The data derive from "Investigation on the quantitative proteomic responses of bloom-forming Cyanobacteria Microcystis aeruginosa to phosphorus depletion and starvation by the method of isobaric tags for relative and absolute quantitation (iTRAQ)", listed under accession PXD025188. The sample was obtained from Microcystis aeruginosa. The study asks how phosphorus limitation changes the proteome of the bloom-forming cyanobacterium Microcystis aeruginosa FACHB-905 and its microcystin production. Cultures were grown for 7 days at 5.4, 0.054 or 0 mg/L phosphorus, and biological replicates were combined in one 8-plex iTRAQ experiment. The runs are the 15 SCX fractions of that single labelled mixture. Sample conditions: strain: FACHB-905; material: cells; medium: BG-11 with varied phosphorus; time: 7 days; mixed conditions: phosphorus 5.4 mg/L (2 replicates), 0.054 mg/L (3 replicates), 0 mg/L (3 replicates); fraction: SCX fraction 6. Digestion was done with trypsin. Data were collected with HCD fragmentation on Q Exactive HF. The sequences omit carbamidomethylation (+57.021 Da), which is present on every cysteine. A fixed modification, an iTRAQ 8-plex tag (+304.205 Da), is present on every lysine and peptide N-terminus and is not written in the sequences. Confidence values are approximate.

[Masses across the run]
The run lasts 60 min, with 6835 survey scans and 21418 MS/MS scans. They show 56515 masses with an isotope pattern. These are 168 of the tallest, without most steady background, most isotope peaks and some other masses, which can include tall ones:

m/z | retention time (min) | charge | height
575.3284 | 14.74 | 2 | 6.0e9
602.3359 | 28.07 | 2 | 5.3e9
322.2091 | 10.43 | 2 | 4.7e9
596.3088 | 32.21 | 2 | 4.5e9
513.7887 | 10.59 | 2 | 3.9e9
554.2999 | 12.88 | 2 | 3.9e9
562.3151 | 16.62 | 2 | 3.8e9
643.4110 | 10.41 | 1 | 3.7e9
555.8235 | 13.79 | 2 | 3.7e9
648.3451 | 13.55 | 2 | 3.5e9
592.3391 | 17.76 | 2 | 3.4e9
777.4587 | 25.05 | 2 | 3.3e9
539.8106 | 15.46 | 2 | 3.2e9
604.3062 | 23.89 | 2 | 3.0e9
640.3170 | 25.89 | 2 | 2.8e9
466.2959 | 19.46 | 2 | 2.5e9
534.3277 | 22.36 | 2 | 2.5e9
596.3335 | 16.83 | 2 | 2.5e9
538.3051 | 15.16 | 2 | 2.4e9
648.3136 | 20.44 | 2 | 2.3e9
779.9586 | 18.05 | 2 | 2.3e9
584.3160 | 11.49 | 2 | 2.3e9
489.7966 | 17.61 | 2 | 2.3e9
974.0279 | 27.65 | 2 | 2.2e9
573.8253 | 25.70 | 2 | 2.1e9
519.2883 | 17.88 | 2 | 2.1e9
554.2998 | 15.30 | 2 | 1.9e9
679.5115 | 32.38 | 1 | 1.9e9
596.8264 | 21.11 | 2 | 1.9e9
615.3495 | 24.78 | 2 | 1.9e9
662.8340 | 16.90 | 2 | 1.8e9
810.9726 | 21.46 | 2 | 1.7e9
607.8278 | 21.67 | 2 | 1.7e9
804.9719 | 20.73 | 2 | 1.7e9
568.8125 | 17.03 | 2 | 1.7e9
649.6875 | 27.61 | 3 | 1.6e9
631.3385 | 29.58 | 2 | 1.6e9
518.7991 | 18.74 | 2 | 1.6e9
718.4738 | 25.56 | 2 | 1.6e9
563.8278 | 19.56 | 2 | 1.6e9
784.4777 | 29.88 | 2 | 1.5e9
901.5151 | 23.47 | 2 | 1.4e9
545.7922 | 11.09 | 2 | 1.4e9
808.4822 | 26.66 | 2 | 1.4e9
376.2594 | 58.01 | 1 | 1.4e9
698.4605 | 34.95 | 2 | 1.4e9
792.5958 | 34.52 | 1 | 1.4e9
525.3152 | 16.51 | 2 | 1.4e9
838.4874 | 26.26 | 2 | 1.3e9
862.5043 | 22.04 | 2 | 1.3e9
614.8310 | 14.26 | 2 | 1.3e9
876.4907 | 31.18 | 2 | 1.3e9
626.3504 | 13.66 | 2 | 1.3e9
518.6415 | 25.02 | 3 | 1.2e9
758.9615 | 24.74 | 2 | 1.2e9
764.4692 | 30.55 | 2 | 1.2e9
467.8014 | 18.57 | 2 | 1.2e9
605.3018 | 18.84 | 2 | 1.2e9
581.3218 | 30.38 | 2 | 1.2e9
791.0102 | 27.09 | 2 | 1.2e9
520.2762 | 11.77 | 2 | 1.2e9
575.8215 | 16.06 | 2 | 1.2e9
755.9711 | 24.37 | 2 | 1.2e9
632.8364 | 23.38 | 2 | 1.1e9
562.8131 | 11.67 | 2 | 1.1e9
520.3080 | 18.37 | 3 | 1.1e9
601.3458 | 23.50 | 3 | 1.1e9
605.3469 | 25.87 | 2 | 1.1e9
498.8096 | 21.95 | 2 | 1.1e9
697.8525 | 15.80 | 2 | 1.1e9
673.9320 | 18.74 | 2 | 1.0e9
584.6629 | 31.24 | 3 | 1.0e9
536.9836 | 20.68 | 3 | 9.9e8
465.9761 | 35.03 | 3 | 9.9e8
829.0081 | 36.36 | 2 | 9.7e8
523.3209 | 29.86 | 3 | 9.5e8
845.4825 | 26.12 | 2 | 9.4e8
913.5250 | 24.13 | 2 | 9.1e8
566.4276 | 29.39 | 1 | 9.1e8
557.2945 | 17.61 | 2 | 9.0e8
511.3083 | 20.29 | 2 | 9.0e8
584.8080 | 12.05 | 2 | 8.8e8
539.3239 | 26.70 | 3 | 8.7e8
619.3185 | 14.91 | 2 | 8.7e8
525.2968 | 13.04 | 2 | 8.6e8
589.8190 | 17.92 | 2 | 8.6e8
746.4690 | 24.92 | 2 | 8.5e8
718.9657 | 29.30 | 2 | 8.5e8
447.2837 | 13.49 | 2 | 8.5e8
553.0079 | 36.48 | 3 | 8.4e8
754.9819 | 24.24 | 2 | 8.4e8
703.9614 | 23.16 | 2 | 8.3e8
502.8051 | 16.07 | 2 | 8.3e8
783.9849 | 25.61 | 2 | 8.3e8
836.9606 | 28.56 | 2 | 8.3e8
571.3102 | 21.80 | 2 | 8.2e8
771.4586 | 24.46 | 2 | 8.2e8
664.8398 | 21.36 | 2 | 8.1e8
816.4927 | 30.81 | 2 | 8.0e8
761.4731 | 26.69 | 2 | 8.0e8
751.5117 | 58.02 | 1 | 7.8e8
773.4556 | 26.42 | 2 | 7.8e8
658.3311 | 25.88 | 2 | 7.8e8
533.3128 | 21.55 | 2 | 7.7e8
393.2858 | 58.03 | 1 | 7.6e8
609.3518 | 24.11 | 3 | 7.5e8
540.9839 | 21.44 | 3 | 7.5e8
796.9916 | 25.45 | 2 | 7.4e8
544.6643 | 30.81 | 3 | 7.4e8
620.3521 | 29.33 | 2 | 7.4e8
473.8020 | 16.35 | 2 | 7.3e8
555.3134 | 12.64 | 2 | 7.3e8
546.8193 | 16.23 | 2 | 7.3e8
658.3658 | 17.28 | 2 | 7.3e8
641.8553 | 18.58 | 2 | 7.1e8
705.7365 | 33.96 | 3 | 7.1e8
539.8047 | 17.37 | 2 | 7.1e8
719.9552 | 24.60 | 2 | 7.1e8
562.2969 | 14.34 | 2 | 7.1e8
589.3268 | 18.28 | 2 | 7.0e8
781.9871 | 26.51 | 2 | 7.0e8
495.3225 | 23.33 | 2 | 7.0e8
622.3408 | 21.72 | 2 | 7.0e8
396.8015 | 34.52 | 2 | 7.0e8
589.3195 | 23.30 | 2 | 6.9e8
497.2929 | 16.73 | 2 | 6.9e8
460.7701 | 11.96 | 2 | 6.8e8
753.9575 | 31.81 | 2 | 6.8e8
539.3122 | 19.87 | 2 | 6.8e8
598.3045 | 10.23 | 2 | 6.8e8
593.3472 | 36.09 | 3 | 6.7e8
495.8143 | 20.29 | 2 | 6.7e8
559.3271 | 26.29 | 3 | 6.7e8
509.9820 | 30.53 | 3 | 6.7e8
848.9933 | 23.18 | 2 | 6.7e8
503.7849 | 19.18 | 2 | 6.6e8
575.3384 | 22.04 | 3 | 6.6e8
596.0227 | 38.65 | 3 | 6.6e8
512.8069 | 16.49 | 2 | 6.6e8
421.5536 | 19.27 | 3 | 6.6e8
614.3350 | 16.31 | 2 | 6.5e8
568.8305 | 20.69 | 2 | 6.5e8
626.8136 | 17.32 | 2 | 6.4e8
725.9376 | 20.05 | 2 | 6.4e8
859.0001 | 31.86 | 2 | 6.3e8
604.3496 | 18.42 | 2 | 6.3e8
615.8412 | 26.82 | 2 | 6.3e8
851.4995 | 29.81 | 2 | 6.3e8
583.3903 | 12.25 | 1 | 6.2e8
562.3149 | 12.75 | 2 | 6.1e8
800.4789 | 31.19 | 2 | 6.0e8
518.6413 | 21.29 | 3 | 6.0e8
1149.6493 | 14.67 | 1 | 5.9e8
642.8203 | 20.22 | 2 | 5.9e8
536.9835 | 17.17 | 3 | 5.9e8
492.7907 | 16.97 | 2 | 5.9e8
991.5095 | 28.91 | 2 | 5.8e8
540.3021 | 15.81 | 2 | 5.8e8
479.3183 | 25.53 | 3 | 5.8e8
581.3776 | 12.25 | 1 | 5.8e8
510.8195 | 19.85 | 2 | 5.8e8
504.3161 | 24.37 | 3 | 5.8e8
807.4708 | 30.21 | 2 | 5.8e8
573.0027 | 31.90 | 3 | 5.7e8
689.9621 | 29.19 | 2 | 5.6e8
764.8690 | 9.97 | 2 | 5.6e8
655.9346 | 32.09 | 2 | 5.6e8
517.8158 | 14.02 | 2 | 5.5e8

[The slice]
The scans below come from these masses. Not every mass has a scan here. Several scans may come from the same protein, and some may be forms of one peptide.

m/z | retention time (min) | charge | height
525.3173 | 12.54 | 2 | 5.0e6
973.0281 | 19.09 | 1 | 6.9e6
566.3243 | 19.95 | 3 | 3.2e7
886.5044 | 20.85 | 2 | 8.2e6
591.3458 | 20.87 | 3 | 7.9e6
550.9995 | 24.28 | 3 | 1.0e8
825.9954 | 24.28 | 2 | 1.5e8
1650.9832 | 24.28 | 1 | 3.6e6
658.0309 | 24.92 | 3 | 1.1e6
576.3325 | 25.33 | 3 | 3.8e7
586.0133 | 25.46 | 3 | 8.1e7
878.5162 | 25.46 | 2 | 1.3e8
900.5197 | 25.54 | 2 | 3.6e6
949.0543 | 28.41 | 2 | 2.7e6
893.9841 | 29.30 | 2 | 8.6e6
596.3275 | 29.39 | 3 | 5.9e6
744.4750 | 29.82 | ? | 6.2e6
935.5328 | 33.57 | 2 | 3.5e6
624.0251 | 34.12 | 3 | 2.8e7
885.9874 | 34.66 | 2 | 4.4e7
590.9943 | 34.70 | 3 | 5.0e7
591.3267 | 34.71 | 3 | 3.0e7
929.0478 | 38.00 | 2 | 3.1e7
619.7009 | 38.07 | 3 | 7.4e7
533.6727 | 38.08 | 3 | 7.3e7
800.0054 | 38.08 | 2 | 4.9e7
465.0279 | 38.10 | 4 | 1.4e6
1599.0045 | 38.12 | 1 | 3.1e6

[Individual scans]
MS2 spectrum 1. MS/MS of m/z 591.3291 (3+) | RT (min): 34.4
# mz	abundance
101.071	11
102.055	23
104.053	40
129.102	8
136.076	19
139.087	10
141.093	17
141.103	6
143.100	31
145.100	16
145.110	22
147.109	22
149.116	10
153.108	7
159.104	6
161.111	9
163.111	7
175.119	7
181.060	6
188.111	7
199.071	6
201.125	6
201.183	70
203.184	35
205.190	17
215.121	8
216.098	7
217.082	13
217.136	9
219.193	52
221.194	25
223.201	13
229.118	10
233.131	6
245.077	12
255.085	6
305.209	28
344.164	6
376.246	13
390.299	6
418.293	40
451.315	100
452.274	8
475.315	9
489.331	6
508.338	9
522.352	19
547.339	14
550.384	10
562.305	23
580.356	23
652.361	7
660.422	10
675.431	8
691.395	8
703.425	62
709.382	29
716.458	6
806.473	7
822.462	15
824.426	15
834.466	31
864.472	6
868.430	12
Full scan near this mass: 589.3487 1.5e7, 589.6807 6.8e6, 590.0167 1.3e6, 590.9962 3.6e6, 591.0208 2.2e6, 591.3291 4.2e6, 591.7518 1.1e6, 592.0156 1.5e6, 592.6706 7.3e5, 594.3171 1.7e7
Peak assignments: 451.315 -> y1 +K, 580.356 -> y2 +E, 824.426 -> y4 +DE, 418.293 -> b1 +L, 475.315 -> b2 +G, 703.425 -> b4 +DL, 834.466 -> b5 +M, 691.395 -> y3-H2O, 390.299 -> a1, 675.431 -> a4, 806.473 -> a5, 102.055 -> imm E, 104.053 -> imm M, 305.209 -> whole tag
Match: LGDLMIDEEK at M+1 99%
Protein: VWFA domain-containing protein (MAE_50360, B0JWX1)

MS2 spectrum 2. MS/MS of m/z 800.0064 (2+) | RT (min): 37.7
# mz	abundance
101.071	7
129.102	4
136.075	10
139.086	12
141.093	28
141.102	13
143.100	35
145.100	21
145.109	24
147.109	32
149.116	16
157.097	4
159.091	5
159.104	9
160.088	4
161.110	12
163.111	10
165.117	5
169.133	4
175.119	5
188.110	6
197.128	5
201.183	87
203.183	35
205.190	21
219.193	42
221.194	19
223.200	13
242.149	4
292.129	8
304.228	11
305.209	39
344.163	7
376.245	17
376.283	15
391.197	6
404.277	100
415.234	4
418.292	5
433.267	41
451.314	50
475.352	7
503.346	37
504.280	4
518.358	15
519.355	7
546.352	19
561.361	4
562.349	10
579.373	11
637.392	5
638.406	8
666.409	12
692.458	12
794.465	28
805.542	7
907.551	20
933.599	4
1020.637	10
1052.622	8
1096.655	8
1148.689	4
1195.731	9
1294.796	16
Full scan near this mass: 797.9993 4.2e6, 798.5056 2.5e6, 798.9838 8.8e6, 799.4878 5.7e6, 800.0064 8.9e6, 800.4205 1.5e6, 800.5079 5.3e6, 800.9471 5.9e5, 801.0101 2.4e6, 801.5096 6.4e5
Peak assignments: 451.314 -> y1 +K, 579.373 -> y2 +Q, 692.458 -> y3 +L, 805.542 -> y4 +L, 933.599 -> y5 +Q, 1096.655 -> y6 +Y, 1195.731 -> y7 +V, 404.277 -> b1 +V, 503.346 -> b2 +V, 666.409 -> b3 +Y, 794.465 -> b4 +Q, 907.551 -> b5 +L, 1020.637 -> b6 +L, 1148.689 -> b7 +Q, 561.361 -> y2-H2O, 562.349 -> y2-NH3, 376.283 -> a1, 475.352 -> a2, 638.406 -> a3, 391.197 -> internal VYQ, 504.280 -> internal VYQL, 101.071 -> imm Q, 136.075 -> imm Y, 305.209 -> whole tag
Match: VVYQLLQK 99%
Protein: cysteine synthase (cysM, B0JSI1)

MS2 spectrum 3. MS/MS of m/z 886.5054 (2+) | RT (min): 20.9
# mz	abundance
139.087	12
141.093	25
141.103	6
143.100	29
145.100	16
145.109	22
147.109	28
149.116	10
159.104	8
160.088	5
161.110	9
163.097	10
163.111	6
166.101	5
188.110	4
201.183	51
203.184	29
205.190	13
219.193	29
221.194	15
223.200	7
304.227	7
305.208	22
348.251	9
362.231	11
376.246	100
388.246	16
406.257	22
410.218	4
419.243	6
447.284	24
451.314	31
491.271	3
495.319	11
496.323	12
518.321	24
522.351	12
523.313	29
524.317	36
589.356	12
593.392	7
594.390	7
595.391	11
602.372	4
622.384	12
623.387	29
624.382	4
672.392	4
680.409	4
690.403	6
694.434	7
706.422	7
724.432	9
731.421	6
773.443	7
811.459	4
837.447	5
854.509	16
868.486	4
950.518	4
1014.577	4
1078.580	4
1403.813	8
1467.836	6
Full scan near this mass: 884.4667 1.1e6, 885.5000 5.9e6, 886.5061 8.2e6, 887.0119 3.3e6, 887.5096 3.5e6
Peak assignments: 451.314 -> y1 +K, 522.351 -> y2 +A, 593.392 -> y3 +A, 694.434 -> y4 +T, 376.246 -> b1 +A, 447.284 -> b2 +A, 518.321 -> b3 +A, 589.356 -> b4 +A, 690.403 -> b5 +T, 950.518 -> b7 +M(ox)L, 1078.580 -> b8 +Q, 672.392 -> b5-H2O, 773.443 -> b6-CH4SO, 1014.577 -> b8-CH4SO, 348.251 -> a1, 854.509 -> parent-CH4SO++, 305.208 -> whole tag
Match: AAAATM(ox)LQTAAK 90%
Protein: VWFA domain-containing protein (MAE_50360, B0JWX1)

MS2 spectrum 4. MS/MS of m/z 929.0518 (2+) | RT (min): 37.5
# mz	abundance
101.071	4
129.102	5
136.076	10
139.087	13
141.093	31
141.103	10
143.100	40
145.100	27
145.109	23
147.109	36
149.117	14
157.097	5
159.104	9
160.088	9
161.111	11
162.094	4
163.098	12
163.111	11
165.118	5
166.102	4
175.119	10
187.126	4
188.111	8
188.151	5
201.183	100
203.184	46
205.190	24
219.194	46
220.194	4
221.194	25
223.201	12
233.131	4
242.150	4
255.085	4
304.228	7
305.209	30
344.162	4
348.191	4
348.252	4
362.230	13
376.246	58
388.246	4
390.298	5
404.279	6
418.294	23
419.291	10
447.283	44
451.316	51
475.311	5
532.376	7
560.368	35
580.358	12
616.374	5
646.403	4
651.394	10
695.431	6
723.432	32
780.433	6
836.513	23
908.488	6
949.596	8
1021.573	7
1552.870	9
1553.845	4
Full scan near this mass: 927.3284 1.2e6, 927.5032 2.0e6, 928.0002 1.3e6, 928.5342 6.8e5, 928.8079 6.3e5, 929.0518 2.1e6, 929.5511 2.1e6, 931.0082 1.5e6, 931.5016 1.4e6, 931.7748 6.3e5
Peak assignments: 451.316 -> y1 +K, 580.358 -> y2 +E, 651.394 -> y3 +A, 780.433 -> y4 +E, 908.488 -> y5 +Q, 1021.573 -> y6 +I, 376.246 -> b1 +A, 447.283 -> b2 +A, 560.368 -> b3 +L, 723.432 -> b4 +Y, 836.513 -> b5 +I, 949.596 -> b6 +I, 348.252 -> a1, 419.291 -> a2, 532.376 -> a3, 695.431 -> a4, 348.191 -> internal ALY, 101.071 -> imm Q, 136.076 -> imm Y, 305.209 -> whole tag
Match: AALYIIQEAEK 99%
Protein: cysteine synthase (cysM, B0JSI1)

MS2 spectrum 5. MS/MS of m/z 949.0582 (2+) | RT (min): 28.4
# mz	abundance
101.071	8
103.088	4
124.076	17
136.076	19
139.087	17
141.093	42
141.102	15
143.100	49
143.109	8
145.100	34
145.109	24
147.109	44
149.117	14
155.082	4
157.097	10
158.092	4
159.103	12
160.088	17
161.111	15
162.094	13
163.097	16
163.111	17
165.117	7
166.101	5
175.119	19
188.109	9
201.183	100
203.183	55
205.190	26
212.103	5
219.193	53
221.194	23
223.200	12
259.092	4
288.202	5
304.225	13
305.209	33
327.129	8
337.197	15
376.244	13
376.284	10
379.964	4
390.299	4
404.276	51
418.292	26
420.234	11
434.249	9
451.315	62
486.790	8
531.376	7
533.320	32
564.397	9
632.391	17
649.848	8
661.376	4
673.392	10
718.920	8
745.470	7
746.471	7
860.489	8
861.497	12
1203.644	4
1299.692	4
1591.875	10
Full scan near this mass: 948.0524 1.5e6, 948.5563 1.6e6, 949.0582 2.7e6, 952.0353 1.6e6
Peak assignments: 451.315 -> y1 +K, 564.397 -> y2 +I, 418.292 -> b1 +L, 533.320 -> b2 +D, 632.391 -> b3 +V, 745.470 -> b4 +L, 860.489 -> b5 +D, 673.392 -> y9-H2O++, 390.299 -> a1, 305.209 -> whole tag, 746.471 -> b4 isotope, 861.497 -> b5 isotope
Match: LDVLDTLEEIK at M+1 99%
Protein: Adenylosuccinate synthetase (purA, B0JXF6)

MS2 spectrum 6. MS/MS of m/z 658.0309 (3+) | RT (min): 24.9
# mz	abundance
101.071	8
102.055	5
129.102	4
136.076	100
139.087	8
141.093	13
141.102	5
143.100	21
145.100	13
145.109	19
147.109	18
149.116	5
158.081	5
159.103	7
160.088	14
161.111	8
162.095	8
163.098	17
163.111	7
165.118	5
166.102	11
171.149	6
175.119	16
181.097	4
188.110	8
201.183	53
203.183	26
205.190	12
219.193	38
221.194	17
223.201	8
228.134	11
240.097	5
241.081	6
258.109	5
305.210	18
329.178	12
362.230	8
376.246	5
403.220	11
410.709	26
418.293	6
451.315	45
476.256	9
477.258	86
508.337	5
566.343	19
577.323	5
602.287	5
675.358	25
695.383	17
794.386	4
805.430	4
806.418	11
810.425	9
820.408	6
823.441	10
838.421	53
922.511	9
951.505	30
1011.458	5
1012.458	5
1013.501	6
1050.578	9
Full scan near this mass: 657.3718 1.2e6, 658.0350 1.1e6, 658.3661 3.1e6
Peak assignments: 451.315 -> y1 +K, 566.343 -> y2 +D, 695.383 -> y3 +E, 823.441 -> y4 +Q, 922.511 -> y5 +V, 362.230 -> b1 +G, 477.258 -> b2 +D, 675.358 -> b4 +PT, 838.421 -> b5 +Y, 951.505 -> b6 +L, 1050.578 -> b7 +V, 805.430 -> y4-H2O, 806.418 -> y4-NH3, 403.220 -> y4-H2O++, 820.408 -> b5-H2O, 810.425 -> a5, 228.134 -> internal VQ, 240.097 -> internal QE-H2O, 258.109 -> internal QE, 101.071 -> imm Q, 102.055 -> imm E, 136.076 -> imm Y, 305.210 -> whole tag
Match: GDPTYLVVQEDK 99%
Protein: Cytochrome b6-f complex iron-sulfur subunit (petC, B0JXB7)

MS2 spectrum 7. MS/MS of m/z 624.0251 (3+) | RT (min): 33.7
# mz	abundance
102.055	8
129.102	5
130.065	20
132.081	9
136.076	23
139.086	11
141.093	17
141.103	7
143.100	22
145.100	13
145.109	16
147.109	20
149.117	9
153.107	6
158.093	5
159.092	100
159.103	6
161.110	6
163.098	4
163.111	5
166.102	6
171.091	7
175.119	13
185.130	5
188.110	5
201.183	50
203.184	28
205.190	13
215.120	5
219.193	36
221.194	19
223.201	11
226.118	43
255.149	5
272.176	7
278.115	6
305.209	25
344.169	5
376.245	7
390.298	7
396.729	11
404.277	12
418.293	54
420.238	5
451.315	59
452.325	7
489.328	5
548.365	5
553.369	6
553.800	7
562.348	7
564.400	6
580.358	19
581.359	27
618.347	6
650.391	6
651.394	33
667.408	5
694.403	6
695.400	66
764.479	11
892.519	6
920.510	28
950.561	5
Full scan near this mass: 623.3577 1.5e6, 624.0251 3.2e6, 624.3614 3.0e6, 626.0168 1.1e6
Peak assignments: 451.315 -> y1 +K, 580.358 -> y2 +E, 651.394 -> y3 +A, 764.479 -> y4 +L, 950.561 -> y5 +W, 418.293 -> b1 +L, 581.359 -> b2 +Y, 695.400 -> b3 +N, 920.510 -> b5 +PQ, 562.348 -> y2-H2O, 390.298 -> a1, 667.408 -> a3, 892.519 -> a5, 618.347 -> parent-NH3+++, 226.118 -> internal PQ, 102.055 -> imm E, 136.076 -> imm Y, 159.092 -> imm W, 305.209 -> whole tag
Match: LYNPQWLAEK 99%
Protein: cysteine synthase (cysM, B0JSI1)

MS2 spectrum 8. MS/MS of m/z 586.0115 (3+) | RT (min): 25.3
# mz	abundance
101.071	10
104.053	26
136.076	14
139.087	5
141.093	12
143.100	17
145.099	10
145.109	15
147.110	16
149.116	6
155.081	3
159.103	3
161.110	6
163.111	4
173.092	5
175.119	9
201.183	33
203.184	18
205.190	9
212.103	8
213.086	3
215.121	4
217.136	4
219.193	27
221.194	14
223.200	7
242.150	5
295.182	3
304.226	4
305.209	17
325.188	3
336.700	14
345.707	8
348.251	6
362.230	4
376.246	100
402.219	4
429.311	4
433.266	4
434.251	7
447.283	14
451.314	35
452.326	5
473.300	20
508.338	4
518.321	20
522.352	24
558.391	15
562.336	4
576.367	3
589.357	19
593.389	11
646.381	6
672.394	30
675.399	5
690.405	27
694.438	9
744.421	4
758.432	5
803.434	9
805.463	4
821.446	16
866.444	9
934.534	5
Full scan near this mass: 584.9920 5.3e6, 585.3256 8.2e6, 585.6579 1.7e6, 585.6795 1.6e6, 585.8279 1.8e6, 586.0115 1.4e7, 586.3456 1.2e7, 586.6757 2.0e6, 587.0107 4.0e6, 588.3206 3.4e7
Relative to scan 3, this peptide measures about 15.98 Da lighter. The peaks in common include that scan's b2, b3, b4, b5, y1, y2, y3 and y4. Moved by the same mass: scan 3's b7 to 934.534.
Peak assignments: 451.314 -> y1 +K, 522.352 -> y2 +A, 593.389 -> y3 +A, 694.438 -> y4 +T, 376.246 -> b1 +A, 447.283 -> b2 +A, 518.321 -> b3 +A, 589.357 -> b4 +A, 690.405 -> b5 +T, 821.446 -> b6 +M, 934.534 -> b7 +L, 576.367 -> y3-NH3, 805.463 -> y5-NH3, 672.394 -> b5-H2O, 803.434 -> b6-H2O, 348.251 -> a1, 155.081 -> internal AT-H2O, 173.092 -> internal AT, 242.150 -> internal LQ, 101.071 -> imm Q, 104.053 -> imm M, 305.209 -> whole tag
Match: AAAATMLQTAAK 99%
Protein: VWFA domain-containing protein (MAE_50360, B0JWX1)

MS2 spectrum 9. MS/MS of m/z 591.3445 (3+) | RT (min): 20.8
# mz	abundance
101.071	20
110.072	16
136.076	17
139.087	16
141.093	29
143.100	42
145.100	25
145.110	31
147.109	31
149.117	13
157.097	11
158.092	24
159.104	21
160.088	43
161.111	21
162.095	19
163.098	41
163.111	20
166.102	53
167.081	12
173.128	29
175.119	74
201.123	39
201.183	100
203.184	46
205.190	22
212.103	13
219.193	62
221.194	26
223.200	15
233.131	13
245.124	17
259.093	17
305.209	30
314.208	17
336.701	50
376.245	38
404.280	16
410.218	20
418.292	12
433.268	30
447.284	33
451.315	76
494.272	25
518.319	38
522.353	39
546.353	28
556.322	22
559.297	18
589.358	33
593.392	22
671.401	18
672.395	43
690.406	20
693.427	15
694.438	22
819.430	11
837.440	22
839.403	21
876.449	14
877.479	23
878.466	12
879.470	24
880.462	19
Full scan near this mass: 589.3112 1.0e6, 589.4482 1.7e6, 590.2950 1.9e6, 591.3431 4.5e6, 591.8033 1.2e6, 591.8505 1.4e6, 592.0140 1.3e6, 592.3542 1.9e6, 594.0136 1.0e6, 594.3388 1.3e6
Same neutral mass as scan 3, at another charge and at about the same time. The peaks in common include that scan's b2, b3, b4, b5, y1, y2, y3 and y4.
Peak assignments: 451.315 -> y1 +K, 522.353 -> y2 +A, 593.392 -> y3 +A, 694.438 -> y4 +T, 376.245 -> b1 +A, 447.284 -> b2 +A, 518.319 -> b3 +A, 589.358 -> b4 +A, 690.406 -> b5 +T, 837.440 -> b6 +M(ox), 672.395 -> b5-H2O, 819.430 -> b6-H2O, 101.071 -> imm Q, 305.209 -> whole tag
Match: AAAATM(ox)LQTAAK 99%
Protein: VWFA domain-containing protein (MAE_50360, B0JWX1)

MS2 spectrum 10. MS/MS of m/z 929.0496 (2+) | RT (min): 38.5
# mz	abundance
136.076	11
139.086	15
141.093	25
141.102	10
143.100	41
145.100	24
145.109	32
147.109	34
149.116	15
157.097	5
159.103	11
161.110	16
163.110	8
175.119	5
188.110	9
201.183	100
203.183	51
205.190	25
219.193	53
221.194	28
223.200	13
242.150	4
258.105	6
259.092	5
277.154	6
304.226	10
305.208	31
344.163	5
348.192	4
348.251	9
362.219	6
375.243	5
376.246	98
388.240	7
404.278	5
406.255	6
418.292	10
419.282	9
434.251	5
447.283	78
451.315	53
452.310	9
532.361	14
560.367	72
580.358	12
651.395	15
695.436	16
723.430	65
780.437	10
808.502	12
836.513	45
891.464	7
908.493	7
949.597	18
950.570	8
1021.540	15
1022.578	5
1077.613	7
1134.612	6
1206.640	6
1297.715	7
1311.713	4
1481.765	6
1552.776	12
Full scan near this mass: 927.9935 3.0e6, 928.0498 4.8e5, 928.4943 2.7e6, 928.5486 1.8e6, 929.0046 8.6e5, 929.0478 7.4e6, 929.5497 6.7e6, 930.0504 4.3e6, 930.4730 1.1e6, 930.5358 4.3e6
The same precursor as scan 4. The peaks in common include that scan's b4, b5, b6, y1, y2, y3, y4 and y5.
Peak assignments: 451.315 -> y1 +K, 580.358 -> y2 +E, 651.395 -> y3 +A, 780.437 -> y4 +E, 908.493 -> y5 +Q, 1297.715 -> y8 +YII, 376.246 -> b1 +A, 447.283 -> b2 +A, 560.367 -> b3 +L, 723.430 -> b4 +Y, 836.513 -> b5 +I, 949.597 -> b6 +I, 891.464 -> y5-NH3, 348.251 -> a1, 695.436 -> a4, 348.192 -> internal ALY, 136.076 -> imm Y, 305.208 -> whole tag
Match: AALYIIQEAEK 99%
Protein: cysteine synthase (cysM, B0JSI1)

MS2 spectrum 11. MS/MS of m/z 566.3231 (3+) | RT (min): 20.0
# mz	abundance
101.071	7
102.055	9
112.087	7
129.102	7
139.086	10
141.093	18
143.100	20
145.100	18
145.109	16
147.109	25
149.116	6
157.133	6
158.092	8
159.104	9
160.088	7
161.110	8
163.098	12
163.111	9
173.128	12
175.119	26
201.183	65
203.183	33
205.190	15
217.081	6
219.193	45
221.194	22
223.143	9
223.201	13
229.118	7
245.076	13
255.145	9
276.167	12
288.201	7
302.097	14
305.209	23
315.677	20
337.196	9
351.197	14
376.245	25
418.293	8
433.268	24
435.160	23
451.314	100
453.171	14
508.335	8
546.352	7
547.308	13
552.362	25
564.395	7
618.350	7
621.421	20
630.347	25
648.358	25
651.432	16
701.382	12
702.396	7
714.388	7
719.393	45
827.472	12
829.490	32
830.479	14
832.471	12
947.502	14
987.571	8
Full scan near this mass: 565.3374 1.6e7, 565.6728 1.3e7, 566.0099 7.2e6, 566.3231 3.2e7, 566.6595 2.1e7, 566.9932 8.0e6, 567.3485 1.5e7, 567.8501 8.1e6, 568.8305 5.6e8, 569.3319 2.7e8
Peak assignments: 451.314 -> y1 +K, 564.395 -> y2 +I, 621.421 -> y3 +G, 376.245 -> b1 +A, 433.268 -> b2 +G, 547.308 -> b4 +GG, 648.358 -> b5 +T, 719.393 -> b6 +A, 832.471 -> b7 +I, 947.502 -> b8 +D, 630.347 -> b5-H2O, 701.382 -> b6-H2O, 302.097 -> internal DEG, 102.055 -> imm E, 305.209 -> whole tag
Match: AGGGTAIDEGIK 99%
Protein: VWFA domain-containing protein (MAE_50360, B0JWX1)

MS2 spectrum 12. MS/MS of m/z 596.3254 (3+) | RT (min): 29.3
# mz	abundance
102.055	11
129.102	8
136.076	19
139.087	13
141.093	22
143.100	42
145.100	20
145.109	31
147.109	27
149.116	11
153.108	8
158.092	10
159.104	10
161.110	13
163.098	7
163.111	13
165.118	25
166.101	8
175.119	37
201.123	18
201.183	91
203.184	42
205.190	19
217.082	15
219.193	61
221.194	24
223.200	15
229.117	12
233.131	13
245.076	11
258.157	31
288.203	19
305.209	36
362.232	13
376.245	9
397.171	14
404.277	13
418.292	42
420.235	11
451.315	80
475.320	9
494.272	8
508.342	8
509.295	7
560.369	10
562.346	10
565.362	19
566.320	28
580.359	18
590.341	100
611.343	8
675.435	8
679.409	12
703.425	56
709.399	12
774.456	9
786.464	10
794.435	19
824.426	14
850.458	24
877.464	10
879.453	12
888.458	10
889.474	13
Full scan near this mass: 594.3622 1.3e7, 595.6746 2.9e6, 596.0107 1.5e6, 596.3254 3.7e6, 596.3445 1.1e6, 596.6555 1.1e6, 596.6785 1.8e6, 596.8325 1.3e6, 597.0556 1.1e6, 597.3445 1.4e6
Peak assignments: 451.315 -> y1 +K, 580.359 -> y2 +E, 709.399 -> y3 +E, 824.426 -> y4 +D, 418.292 -> b1 +L, 475.320 -> b2 +G, 590.341 -> b3 +D, 703.425 -> b4 +L, 850.458 -> b5 +M(ox), 786.464 -> b5-CH4SO, 562.346 -> a3, 675.435 -> a4, 102.055 -> imm E, 305.209 -> whole tag
Match: LGDLM(ox)IDEEK 99%
Protein: VWFA domain-containing protein (MAE_50360, B0JWX1)

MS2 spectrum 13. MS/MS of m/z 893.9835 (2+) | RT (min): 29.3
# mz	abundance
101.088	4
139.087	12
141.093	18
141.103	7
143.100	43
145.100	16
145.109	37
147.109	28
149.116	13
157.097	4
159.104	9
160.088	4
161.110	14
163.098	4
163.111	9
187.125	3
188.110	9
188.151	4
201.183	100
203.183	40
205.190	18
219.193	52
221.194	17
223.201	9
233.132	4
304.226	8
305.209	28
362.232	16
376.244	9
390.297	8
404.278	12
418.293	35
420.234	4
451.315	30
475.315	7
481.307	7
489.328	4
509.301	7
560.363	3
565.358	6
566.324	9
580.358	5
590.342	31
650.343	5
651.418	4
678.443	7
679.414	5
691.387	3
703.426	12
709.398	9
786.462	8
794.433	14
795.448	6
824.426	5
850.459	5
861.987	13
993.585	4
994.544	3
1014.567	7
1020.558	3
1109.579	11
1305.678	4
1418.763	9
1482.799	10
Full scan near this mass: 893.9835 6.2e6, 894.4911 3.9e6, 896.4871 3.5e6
The same neutral mass as scan 12, at another charge and at about the same time. Shared peaks include scan 12's b2, b3, b4, b5, y1, y2, y3 and y4.
Peak assignments: 451.315 -> y1 +K, 580.358 -> y2 +E, 709.398 -> y3 +E, 824.426 -> y4 +D, 418.293 -> b1 +L, 475.315 -> b2 +G, 590.342 -> b3 +D, 703.426 -> b4 +L, 850.459 -> b5 +M(ox), 691.387 -> y3-H2O, 1305.678 -> y9-CH4SO, 786.462 -> b5-CH4SO, 1014.567 -> b7-CH4SO, 390.297 -> a1, 861.987 -> parent-CH4SO++, 305.209 -> whole tag
Match: LGDLM(ox)IDEEK 99%
Protein: VWFA domain-containing protein (MAE_50360, B0JWX1)

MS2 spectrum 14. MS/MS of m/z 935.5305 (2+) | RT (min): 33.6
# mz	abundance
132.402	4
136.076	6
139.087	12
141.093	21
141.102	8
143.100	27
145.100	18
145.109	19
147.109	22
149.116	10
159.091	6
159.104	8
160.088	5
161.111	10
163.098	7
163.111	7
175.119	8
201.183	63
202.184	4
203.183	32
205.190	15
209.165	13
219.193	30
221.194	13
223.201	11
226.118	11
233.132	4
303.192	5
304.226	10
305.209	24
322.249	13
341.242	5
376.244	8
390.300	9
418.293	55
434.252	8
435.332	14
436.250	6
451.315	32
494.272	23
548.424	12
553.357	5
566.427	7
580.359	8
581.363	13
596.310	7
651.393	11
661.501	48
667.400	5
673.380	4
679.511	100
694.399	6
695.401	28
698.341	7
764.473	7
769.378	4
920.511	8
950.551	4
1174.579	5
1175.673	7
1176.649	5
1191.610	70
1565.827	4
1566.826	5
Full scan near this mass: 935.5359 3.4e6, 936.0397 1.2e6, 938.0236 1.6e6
Same neutral mass as scan 7, in a different charge state and at about the same time. The peaks in common include that scan's b2, b3, b5, y1, y2, y3, y4 and y5.
Peak assignments: 451.315 -> y1 +K, 580.359 -> y2 +E, 651.393 -> y3 +A, 764.473 -> y4 +L, 950.551 -> y5 +W, 1175.673 -> y7 +PQ, 418.293 -> b1 +L, 581.363 -> b2 +Y, 695.401 -> b3 +N, 920.511 -> b5 +PQ, 390.300 -> a1, 553.357 -> a2, 667.400 -> a3, 136.076 -> imm Y, 159.091 -> imm W, 305.209 -> whole tag
Match: LYNPQWLAEK 99%
Protein: cysteine synthase (cysM, B0JSI1)

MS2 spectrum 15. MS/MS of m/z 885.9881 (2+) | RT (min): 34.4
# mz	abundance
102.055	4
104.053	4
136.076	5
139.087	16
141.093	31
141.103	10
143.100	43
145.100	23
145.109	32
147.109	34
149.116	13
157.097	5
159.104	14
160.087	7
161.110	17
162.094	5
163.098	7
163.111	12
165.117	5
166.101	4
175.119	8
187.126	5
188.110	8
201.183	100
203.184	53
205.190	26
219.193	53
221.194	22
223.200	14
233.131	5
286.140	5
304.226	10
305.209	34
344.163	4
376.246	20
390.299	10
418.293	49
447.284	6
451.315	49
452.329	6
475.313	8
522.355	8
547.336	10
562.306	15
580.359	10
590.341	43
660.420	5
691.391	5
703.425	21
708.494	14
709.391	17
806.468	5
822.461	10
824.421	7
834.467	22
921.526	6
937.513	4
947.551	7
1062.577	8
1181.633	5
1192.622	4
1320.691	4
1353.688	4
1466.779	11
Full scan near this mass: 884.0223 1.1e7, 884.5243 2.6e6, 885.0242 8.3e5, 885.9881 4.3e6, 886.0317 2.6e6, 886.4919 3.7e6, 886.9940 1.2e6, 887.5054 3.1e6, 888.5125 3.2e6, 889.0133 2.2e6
Against scan 13, the neutral mass is about 15.99 Da lighter. Shared peaks include that scan's b1, b2, b3, b4, y1, y2, y3 and y4. Moved by the same mass: scan 13's b5 to 834.467.
Peak assignments: 451.315 -> y1 +K, 580.359 -> y2 +E, 709.391 -> y3 +E, 824.421 -> y4 +D, 937.513 -> y5 +I, 1181.633 -> y7 +LM, 1353.688 -> y9 +GD, 418.293 -> b1 +L, 475.313 -> b2 +G, 590.341 -> b3 +D, 703.425 -> b4 +L, 834.467 -> b5 +M, 947.551 -> b6 +I, 1062.577 -> b7 +D, 691.391 -> y3-H2O, 390.299 -> a1, 806.468 -> a5, 286.140 -> internal GDL, 102.055 -> imm E, 104.053 -> imm M, 305.209 -> whole tag
Match: LGDLMIDEEK 99%
Protein: VWFA domain-containing protein (MAE_50360, B0JWX1)

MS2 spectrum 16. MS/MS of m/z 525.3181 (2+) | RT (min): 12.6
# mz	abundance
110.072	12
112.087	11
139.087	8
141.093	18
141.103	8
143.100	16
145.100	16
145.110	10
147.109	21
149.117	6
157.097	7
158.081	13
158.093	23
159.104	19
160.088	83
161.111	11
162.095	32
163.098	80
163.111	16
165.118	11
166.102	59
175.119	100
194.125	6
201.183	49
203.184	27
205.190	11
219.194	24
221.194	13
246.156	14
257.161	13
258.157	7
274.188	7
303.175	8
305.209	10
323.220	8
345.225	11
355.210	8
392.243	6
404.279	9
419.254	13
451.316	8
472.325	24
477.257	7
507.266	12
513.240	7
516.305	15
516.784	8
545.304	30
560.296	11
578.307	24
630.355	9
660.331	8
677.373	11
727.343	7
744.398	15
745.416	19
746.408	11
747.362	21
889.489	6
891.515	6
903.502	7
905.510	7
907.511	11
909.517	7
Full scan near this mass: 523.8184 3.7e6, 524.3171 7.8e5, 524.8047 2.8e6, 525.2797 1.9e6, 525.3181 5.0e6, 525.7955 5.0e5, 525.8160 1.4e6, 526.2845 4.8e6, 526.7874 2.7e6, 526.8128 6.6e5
Peak assignments: 175.119 -> y1 +R, 274.188 -> y2 +V, 472.325 -> y4 +VV, 392.243 -> b1 +S, 578.307 -> b3 +AD, 677.373 -> b4 +V, 158.093 -> y1-NH3, 257.161 -> y2-NH3, 560.296 -> b3-H2O, 516.305 -> parent-H2O++, 112.087 -> imm R-NH3
Match: SADVVVR 90%
Protein: Adenylosuccinate synthetase (purA, B0JXF6)

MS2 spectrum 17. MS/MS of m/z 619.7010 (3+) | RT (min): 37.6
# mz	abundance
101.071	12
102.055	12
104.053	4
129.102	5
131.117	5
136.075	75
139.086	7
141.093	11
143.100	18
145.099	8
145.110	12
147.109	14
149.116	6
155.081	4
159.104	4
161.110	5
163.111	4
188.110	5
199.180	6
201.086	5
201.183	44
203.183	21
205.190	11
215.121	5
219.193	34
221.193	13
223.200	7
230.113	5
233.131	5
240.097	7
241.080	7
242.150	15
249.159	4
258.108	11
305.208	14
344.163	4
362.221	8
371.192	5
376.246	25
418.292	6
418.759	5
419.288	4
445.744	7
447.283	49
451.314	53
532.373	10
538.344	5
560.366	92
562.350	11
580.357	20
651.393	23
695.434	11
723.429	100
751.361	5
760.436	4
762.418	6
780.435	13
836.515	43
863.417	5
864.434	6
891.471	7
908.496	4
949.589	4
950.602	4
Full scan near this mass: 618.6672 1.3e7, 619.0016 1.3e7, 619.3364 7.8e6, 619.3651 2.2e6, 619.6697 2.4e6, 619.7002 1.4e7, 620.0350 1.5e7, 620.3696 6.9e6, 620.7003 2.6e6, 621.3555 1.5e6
The same neutral mass as scan 10, at another charge. Shared peaks include that scan's b4, b5, b6, y1, y2, y3, y4 and y5.
Peak assignments: 451.314 -> y1 +K, 580.357 -> y2 +E, 651.393 -> y3 +A, 780.435 -> y4 +E, 908.496 -> y5 +Q, 376.246 -> b1 +A, 447.283 -> b2 +A, 560.366 -> b3 +L, 723.429 -> b4 +Y, 836.515 -> b5 +I, 949.589 -> b6 +I, 562.350 -> y2-H2O, 762.418 -> y4-H2O, 891.471 -> y5-NH3, 445.744 -> y5-H2O++, 419.288 -> a2, 532.373 -> a3, 695.434 -> a4, 201.086 -> internal EA, 230.113 -> internal QE-CO, 240.097 -> internal QE-H2O, 242.150 -> internal IQ, 258.108 -> internal QE, 371.192 -> internal IQE, 101.071 -> imm Q, 102.055 -> imm E, 136.075 -> imm Y, 305.208 -> whole tag
Match: AALYIIQEAEK 99%
Protein: cysteine synthase (cysM, B0JSI1)

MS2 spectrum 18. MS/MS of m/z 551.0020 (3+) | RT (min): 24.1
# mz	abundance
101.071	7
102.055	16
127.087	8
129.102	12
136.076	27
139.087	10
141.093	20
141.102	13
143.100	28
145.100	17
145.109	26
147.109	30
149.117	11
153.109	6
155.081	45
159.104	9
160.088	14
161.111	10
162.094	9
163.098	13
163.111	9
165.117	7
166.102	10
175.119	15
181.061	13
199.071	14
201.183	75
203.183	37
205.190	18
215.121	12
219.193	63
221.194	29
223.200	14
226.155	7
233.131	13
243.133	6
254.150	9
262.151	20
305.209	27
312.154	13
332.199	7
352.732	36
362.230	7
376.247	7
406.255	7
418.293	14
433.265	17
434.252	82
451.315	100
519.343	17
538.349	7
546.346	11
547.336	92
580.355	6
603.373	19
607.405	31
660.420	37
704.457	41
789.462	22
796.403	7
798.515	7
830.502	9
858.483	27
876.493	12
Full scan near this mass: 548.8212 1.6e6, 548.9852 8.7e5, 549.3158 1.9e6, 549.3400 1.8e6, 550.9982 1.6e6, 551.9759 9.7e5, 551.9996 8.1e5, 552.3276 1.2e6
Peak assignments: 451.315 -> y1 +K, 607.405 -> y3 +GV, 704.457 -> y4 +P, 352.732 -> y4++, 434.252 -> b1 +E, 547.336 -> b2 +I, 660.420 -> b3 +L, 789.462 -> b4 +Q(deam), 876.493 -> b5 +S, 858.483 -> b5-H2O, 406.255 -> a1, 519.343 -> a2, 254.150 -> internal PGV, 102.055 -> imm E, 305.209 -> whole tag
Match: EILQ(deam)SAPGVK 99%
Protein: Aspartate-semialdehyde dehydrogenase (asd, B0JL92)

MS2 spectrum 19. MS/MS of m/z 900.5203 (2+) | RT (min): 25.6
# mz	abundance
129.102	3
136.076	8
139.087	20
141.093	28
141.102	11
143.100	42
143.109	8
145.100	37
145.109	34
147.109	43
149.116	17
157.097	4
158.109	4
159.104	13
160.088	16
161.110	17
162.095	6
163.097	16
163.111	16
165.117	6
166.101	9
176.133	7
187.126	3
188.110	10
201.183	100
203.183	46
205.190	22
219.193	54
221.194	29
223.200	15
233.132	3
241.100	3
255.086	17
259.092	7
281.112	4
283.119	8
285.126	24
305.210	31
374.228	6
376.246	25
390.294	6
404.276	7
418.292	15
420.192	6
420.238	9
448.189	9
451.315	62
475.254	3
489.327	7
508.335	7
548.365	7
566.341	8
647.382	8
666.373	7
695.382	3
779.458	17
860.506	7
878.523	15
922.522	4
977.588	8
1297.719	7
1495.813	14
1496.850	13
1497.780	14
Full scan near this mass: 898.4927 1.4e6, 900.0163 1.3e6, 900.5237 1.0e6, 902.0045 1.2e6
Against scan 6, this peptide measures about 172.04 Da lighter. The peaks in common include scan 6's y1, y2 and y3. Moved by the same mass: scan 6's b5 to 666.373 (b3 here), b6 to 779.458 (b4 here), b7 to 878.523 (b5 here).
Peak assignments: 451.315 -> y1 +K, 566.341 -> y2 +D, 695.382 -> y3 +E, 1297.719 -> y8, 666.373 -> b3 +PTY, 779.458 -> b4 +L, 878.523 -> b5 +V, 977.588 -> b6 +V, 860.506 -> b5-H2O, 136.076 -> imm Y, 305.210 -> whole tag
Match: PTYLVVQEDK 90%
Protein: Cytochrome b6-f complex iron-sulfur subunit (petC, B0JXB7)

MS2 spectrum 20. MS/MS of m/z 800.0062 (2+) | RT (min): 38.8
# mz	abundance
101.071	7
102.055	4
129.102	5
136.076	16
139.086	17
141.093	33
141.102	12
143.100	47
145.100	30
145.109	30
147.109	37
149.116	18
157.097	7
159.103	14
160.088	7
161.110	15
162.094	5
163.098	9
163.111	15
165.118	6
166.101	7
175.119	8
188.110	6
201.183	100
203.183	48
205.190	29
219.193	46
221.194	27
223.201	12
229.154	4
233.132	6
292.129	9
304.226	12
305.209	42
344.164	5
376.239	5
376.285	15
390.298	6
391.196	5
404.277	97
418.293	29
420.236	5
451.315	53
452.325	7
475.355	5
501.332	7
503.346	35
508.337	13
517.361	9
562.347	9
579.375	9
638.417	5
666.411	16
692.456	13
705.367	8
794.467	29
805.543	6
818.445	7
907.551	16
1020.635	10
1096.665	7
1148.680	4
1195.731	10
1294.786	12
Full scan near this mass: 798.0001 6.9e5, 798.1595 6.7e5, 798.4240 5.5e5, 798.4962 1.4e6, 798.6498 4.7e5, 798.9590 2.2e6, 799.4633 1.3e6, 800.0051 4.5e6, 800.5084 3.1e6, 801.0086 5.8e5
The same precursor as scan 2. Shared peaks include that scan's b6, b7, y1, y2, y3, y4, y6 and y7.
Peak assignments: 451.315 -> y1 +K, 579.375 -> y2 +Q, 692.456 -> y3 +L, 805.543 -> y4 +L, 1096.665 -> y6 +YQ, 1195.731 -> y7 +V, 404.277 -> b1 +V, 503.346 -> b2 +V, 666.411 -> b3 +Y, 794.467 -> b4 +Q, 907.551 -> b5 +L, 1020.635 -> b6 +L, 1148.680 -> b7 +Q, 562.347 -> y2-NH3, 376.285 -> a1, 475.355 -> a2, 638.417 -> a3, 391.196 -> internal VYQ, 101.071 -> imm Q, 136.076 -> imm Y, 305.209 -> whole tag
Match: VVYQLLQK 99%
Protein: cysteine synthase (cysM, B0JSI1)

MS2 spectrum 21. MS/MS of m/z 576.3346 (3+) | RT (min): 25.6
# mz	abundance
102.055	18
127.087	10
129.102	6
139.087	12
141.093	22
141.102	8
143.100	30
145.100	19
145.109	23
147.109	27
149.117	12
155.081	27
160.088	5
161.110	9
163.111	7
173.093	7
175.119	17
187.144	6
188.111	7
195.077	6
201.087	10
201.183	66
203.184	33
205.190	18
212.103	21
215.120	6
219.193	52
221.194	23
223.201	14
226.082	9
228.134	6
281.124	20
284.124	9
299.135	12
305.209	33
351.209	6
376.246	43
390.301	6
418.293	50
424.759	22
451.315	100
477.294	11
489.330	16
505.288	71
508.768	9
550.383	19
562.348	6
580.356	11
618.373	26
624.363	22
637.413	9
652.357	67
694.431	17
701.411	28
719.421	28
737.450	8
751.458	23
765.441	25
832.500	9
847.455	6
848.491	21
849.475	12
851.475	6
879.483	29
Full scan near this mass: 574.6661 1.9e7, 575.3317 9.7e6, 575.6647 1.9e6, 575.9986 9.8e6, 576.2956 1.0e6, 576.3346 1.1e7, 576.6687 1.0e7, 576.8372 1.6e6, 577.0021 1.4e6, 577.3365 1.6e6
Peak assignments: 451.315 -> y1 +K, 550.383 -> y2 +V, 637.413 -> y3 +S, 694.431 -> y4 +G, 751.458 -> y5 +G, 424.759 -> y6++ +P, 376.246 -> b1 +A, 505.288 -> b2 +E, 652.357 -> b3 +F, 765.441 -> b4 +L, 879.483 -> b5 +N, 477.294 -> a2, 624.363 -> a3, 737.450 -> a4, 212.103 -> internal PGG, 299.135 -> internal PGGS, 102.055 -> imm E, 305.209 -> whole tag
Match: AEFLNPGGSVK 99%
Protein: cysteine synthase (cysM, B0JSI1)

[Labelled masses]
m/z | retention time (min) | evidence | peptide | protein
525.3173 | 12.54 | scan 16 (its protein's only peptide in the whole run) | SADVVVR | purA (rests on one peptide)
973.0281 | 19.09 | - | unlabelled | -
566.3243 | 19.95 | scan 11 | AGGGTAIDEGIK | VWFA domain-containing protein (B0JWX1)
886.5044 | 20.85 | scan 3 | AAAATM(ox)LQTAAK | VWFA domain-containing protein (B0JWX1)
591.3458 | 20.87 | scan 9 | AAAATM(ox)LQTAAK | VWFA domain-containing protein (B0JWX1)
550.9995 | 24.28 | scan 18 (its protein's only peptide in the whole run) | EILQ(deam)SAPGVK | asd (rests on one peptide)
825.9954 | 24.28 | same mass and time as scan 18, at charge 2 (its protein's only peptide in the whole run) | EILQ(deam)SAPGVK | asd (rests on one peptide)
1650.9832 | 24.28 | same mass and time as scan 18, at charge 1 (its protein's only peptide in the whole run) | EILQ(deam)SAPGVK | asd (rests on one peptide)
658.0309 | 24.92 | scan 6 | GDPTYLVVQEDK | petC
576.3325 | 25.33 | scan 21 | AEFLNPGGSVK | cysM
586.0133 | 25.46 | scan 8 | AAAATMLQTAAK | VWFA domain-containing protein (B0JWX1)
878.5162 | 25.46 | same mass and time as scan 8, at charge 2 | AAAATMLQTAAK | VWFA domain-containing protein (B0JWX1)
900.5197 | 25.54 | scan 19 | PTYLVVQEDK | petC
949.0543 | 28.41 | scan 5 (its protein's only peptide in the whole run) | LDVLDTLEEIK at M+1 | purA (rests on one peptide)
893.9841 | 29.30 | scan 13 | LGDLM(ox)IDEEK | VWFA domain-containing protein (B0JWX1)
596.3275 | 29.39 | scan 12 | LGDLM(ox)IDEEK | VWFA domain-containing protein (B0JWX1)
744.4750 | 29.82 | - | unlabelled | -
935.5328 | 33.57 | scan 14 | LYNPQWLAEK | cysM
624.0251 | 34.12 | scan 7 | LYNPQWLAEK | cysM
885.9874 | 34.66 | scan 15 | LGDLMIDEEK | VWFA domain-containing protein (B0JWX1)
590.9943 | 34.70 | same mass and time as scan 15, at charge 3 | LGDLMIDEEK | VWFA domain-containing protein (B0JWX1)
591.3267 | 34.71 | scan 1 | LGDLMIDEEK at M+1 | VWFA domain-containing protein (B0JWX1)
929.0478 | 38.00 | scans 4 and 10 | AALYIIQEAEK | cysM
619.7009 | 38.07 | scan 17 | AALYIIQEAEK | cysM
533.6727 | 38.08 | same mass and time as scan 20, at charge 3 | VVYQLLQK | cysM
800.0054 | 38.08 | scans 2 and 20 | VVYQLLQK | cysM
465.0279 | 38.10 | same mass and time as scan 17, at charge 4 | AALYIIQEAEK | cysM
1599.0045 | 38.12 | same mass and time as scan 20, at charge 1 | VVYQLLQK | cysM

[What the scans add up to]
- Scans 1, 3, 8, 9, 11, 12, 13 and 15: 3 peptides of VWFA domain-containing protein (MAE_50360, B0JWX1). These scans cover residues 113-124, 265-274 and 358-369 of its 420 residues.
- Scans 2, 4, 7, 10, 14, 17, 20 and 21: 4 peptides of cysteine synthase (cysM, B0JSI1). These scans cover residues 34-44, 47-57, 259-266 and 310-319 of its 322 residues.
- Scans 5 and 16: 2 peptides of Adenylosuccinate synthetase (purA, B0JXF6). These scans cover residues 26-32 and 331-341 of its 447 residues.
- Scans 6 and 19: 2 peptides of Cytochrome b6-f complex iron-sulfur subunit (petC, B0JXB7). These scans cover residues 85-96 of its 179 residues.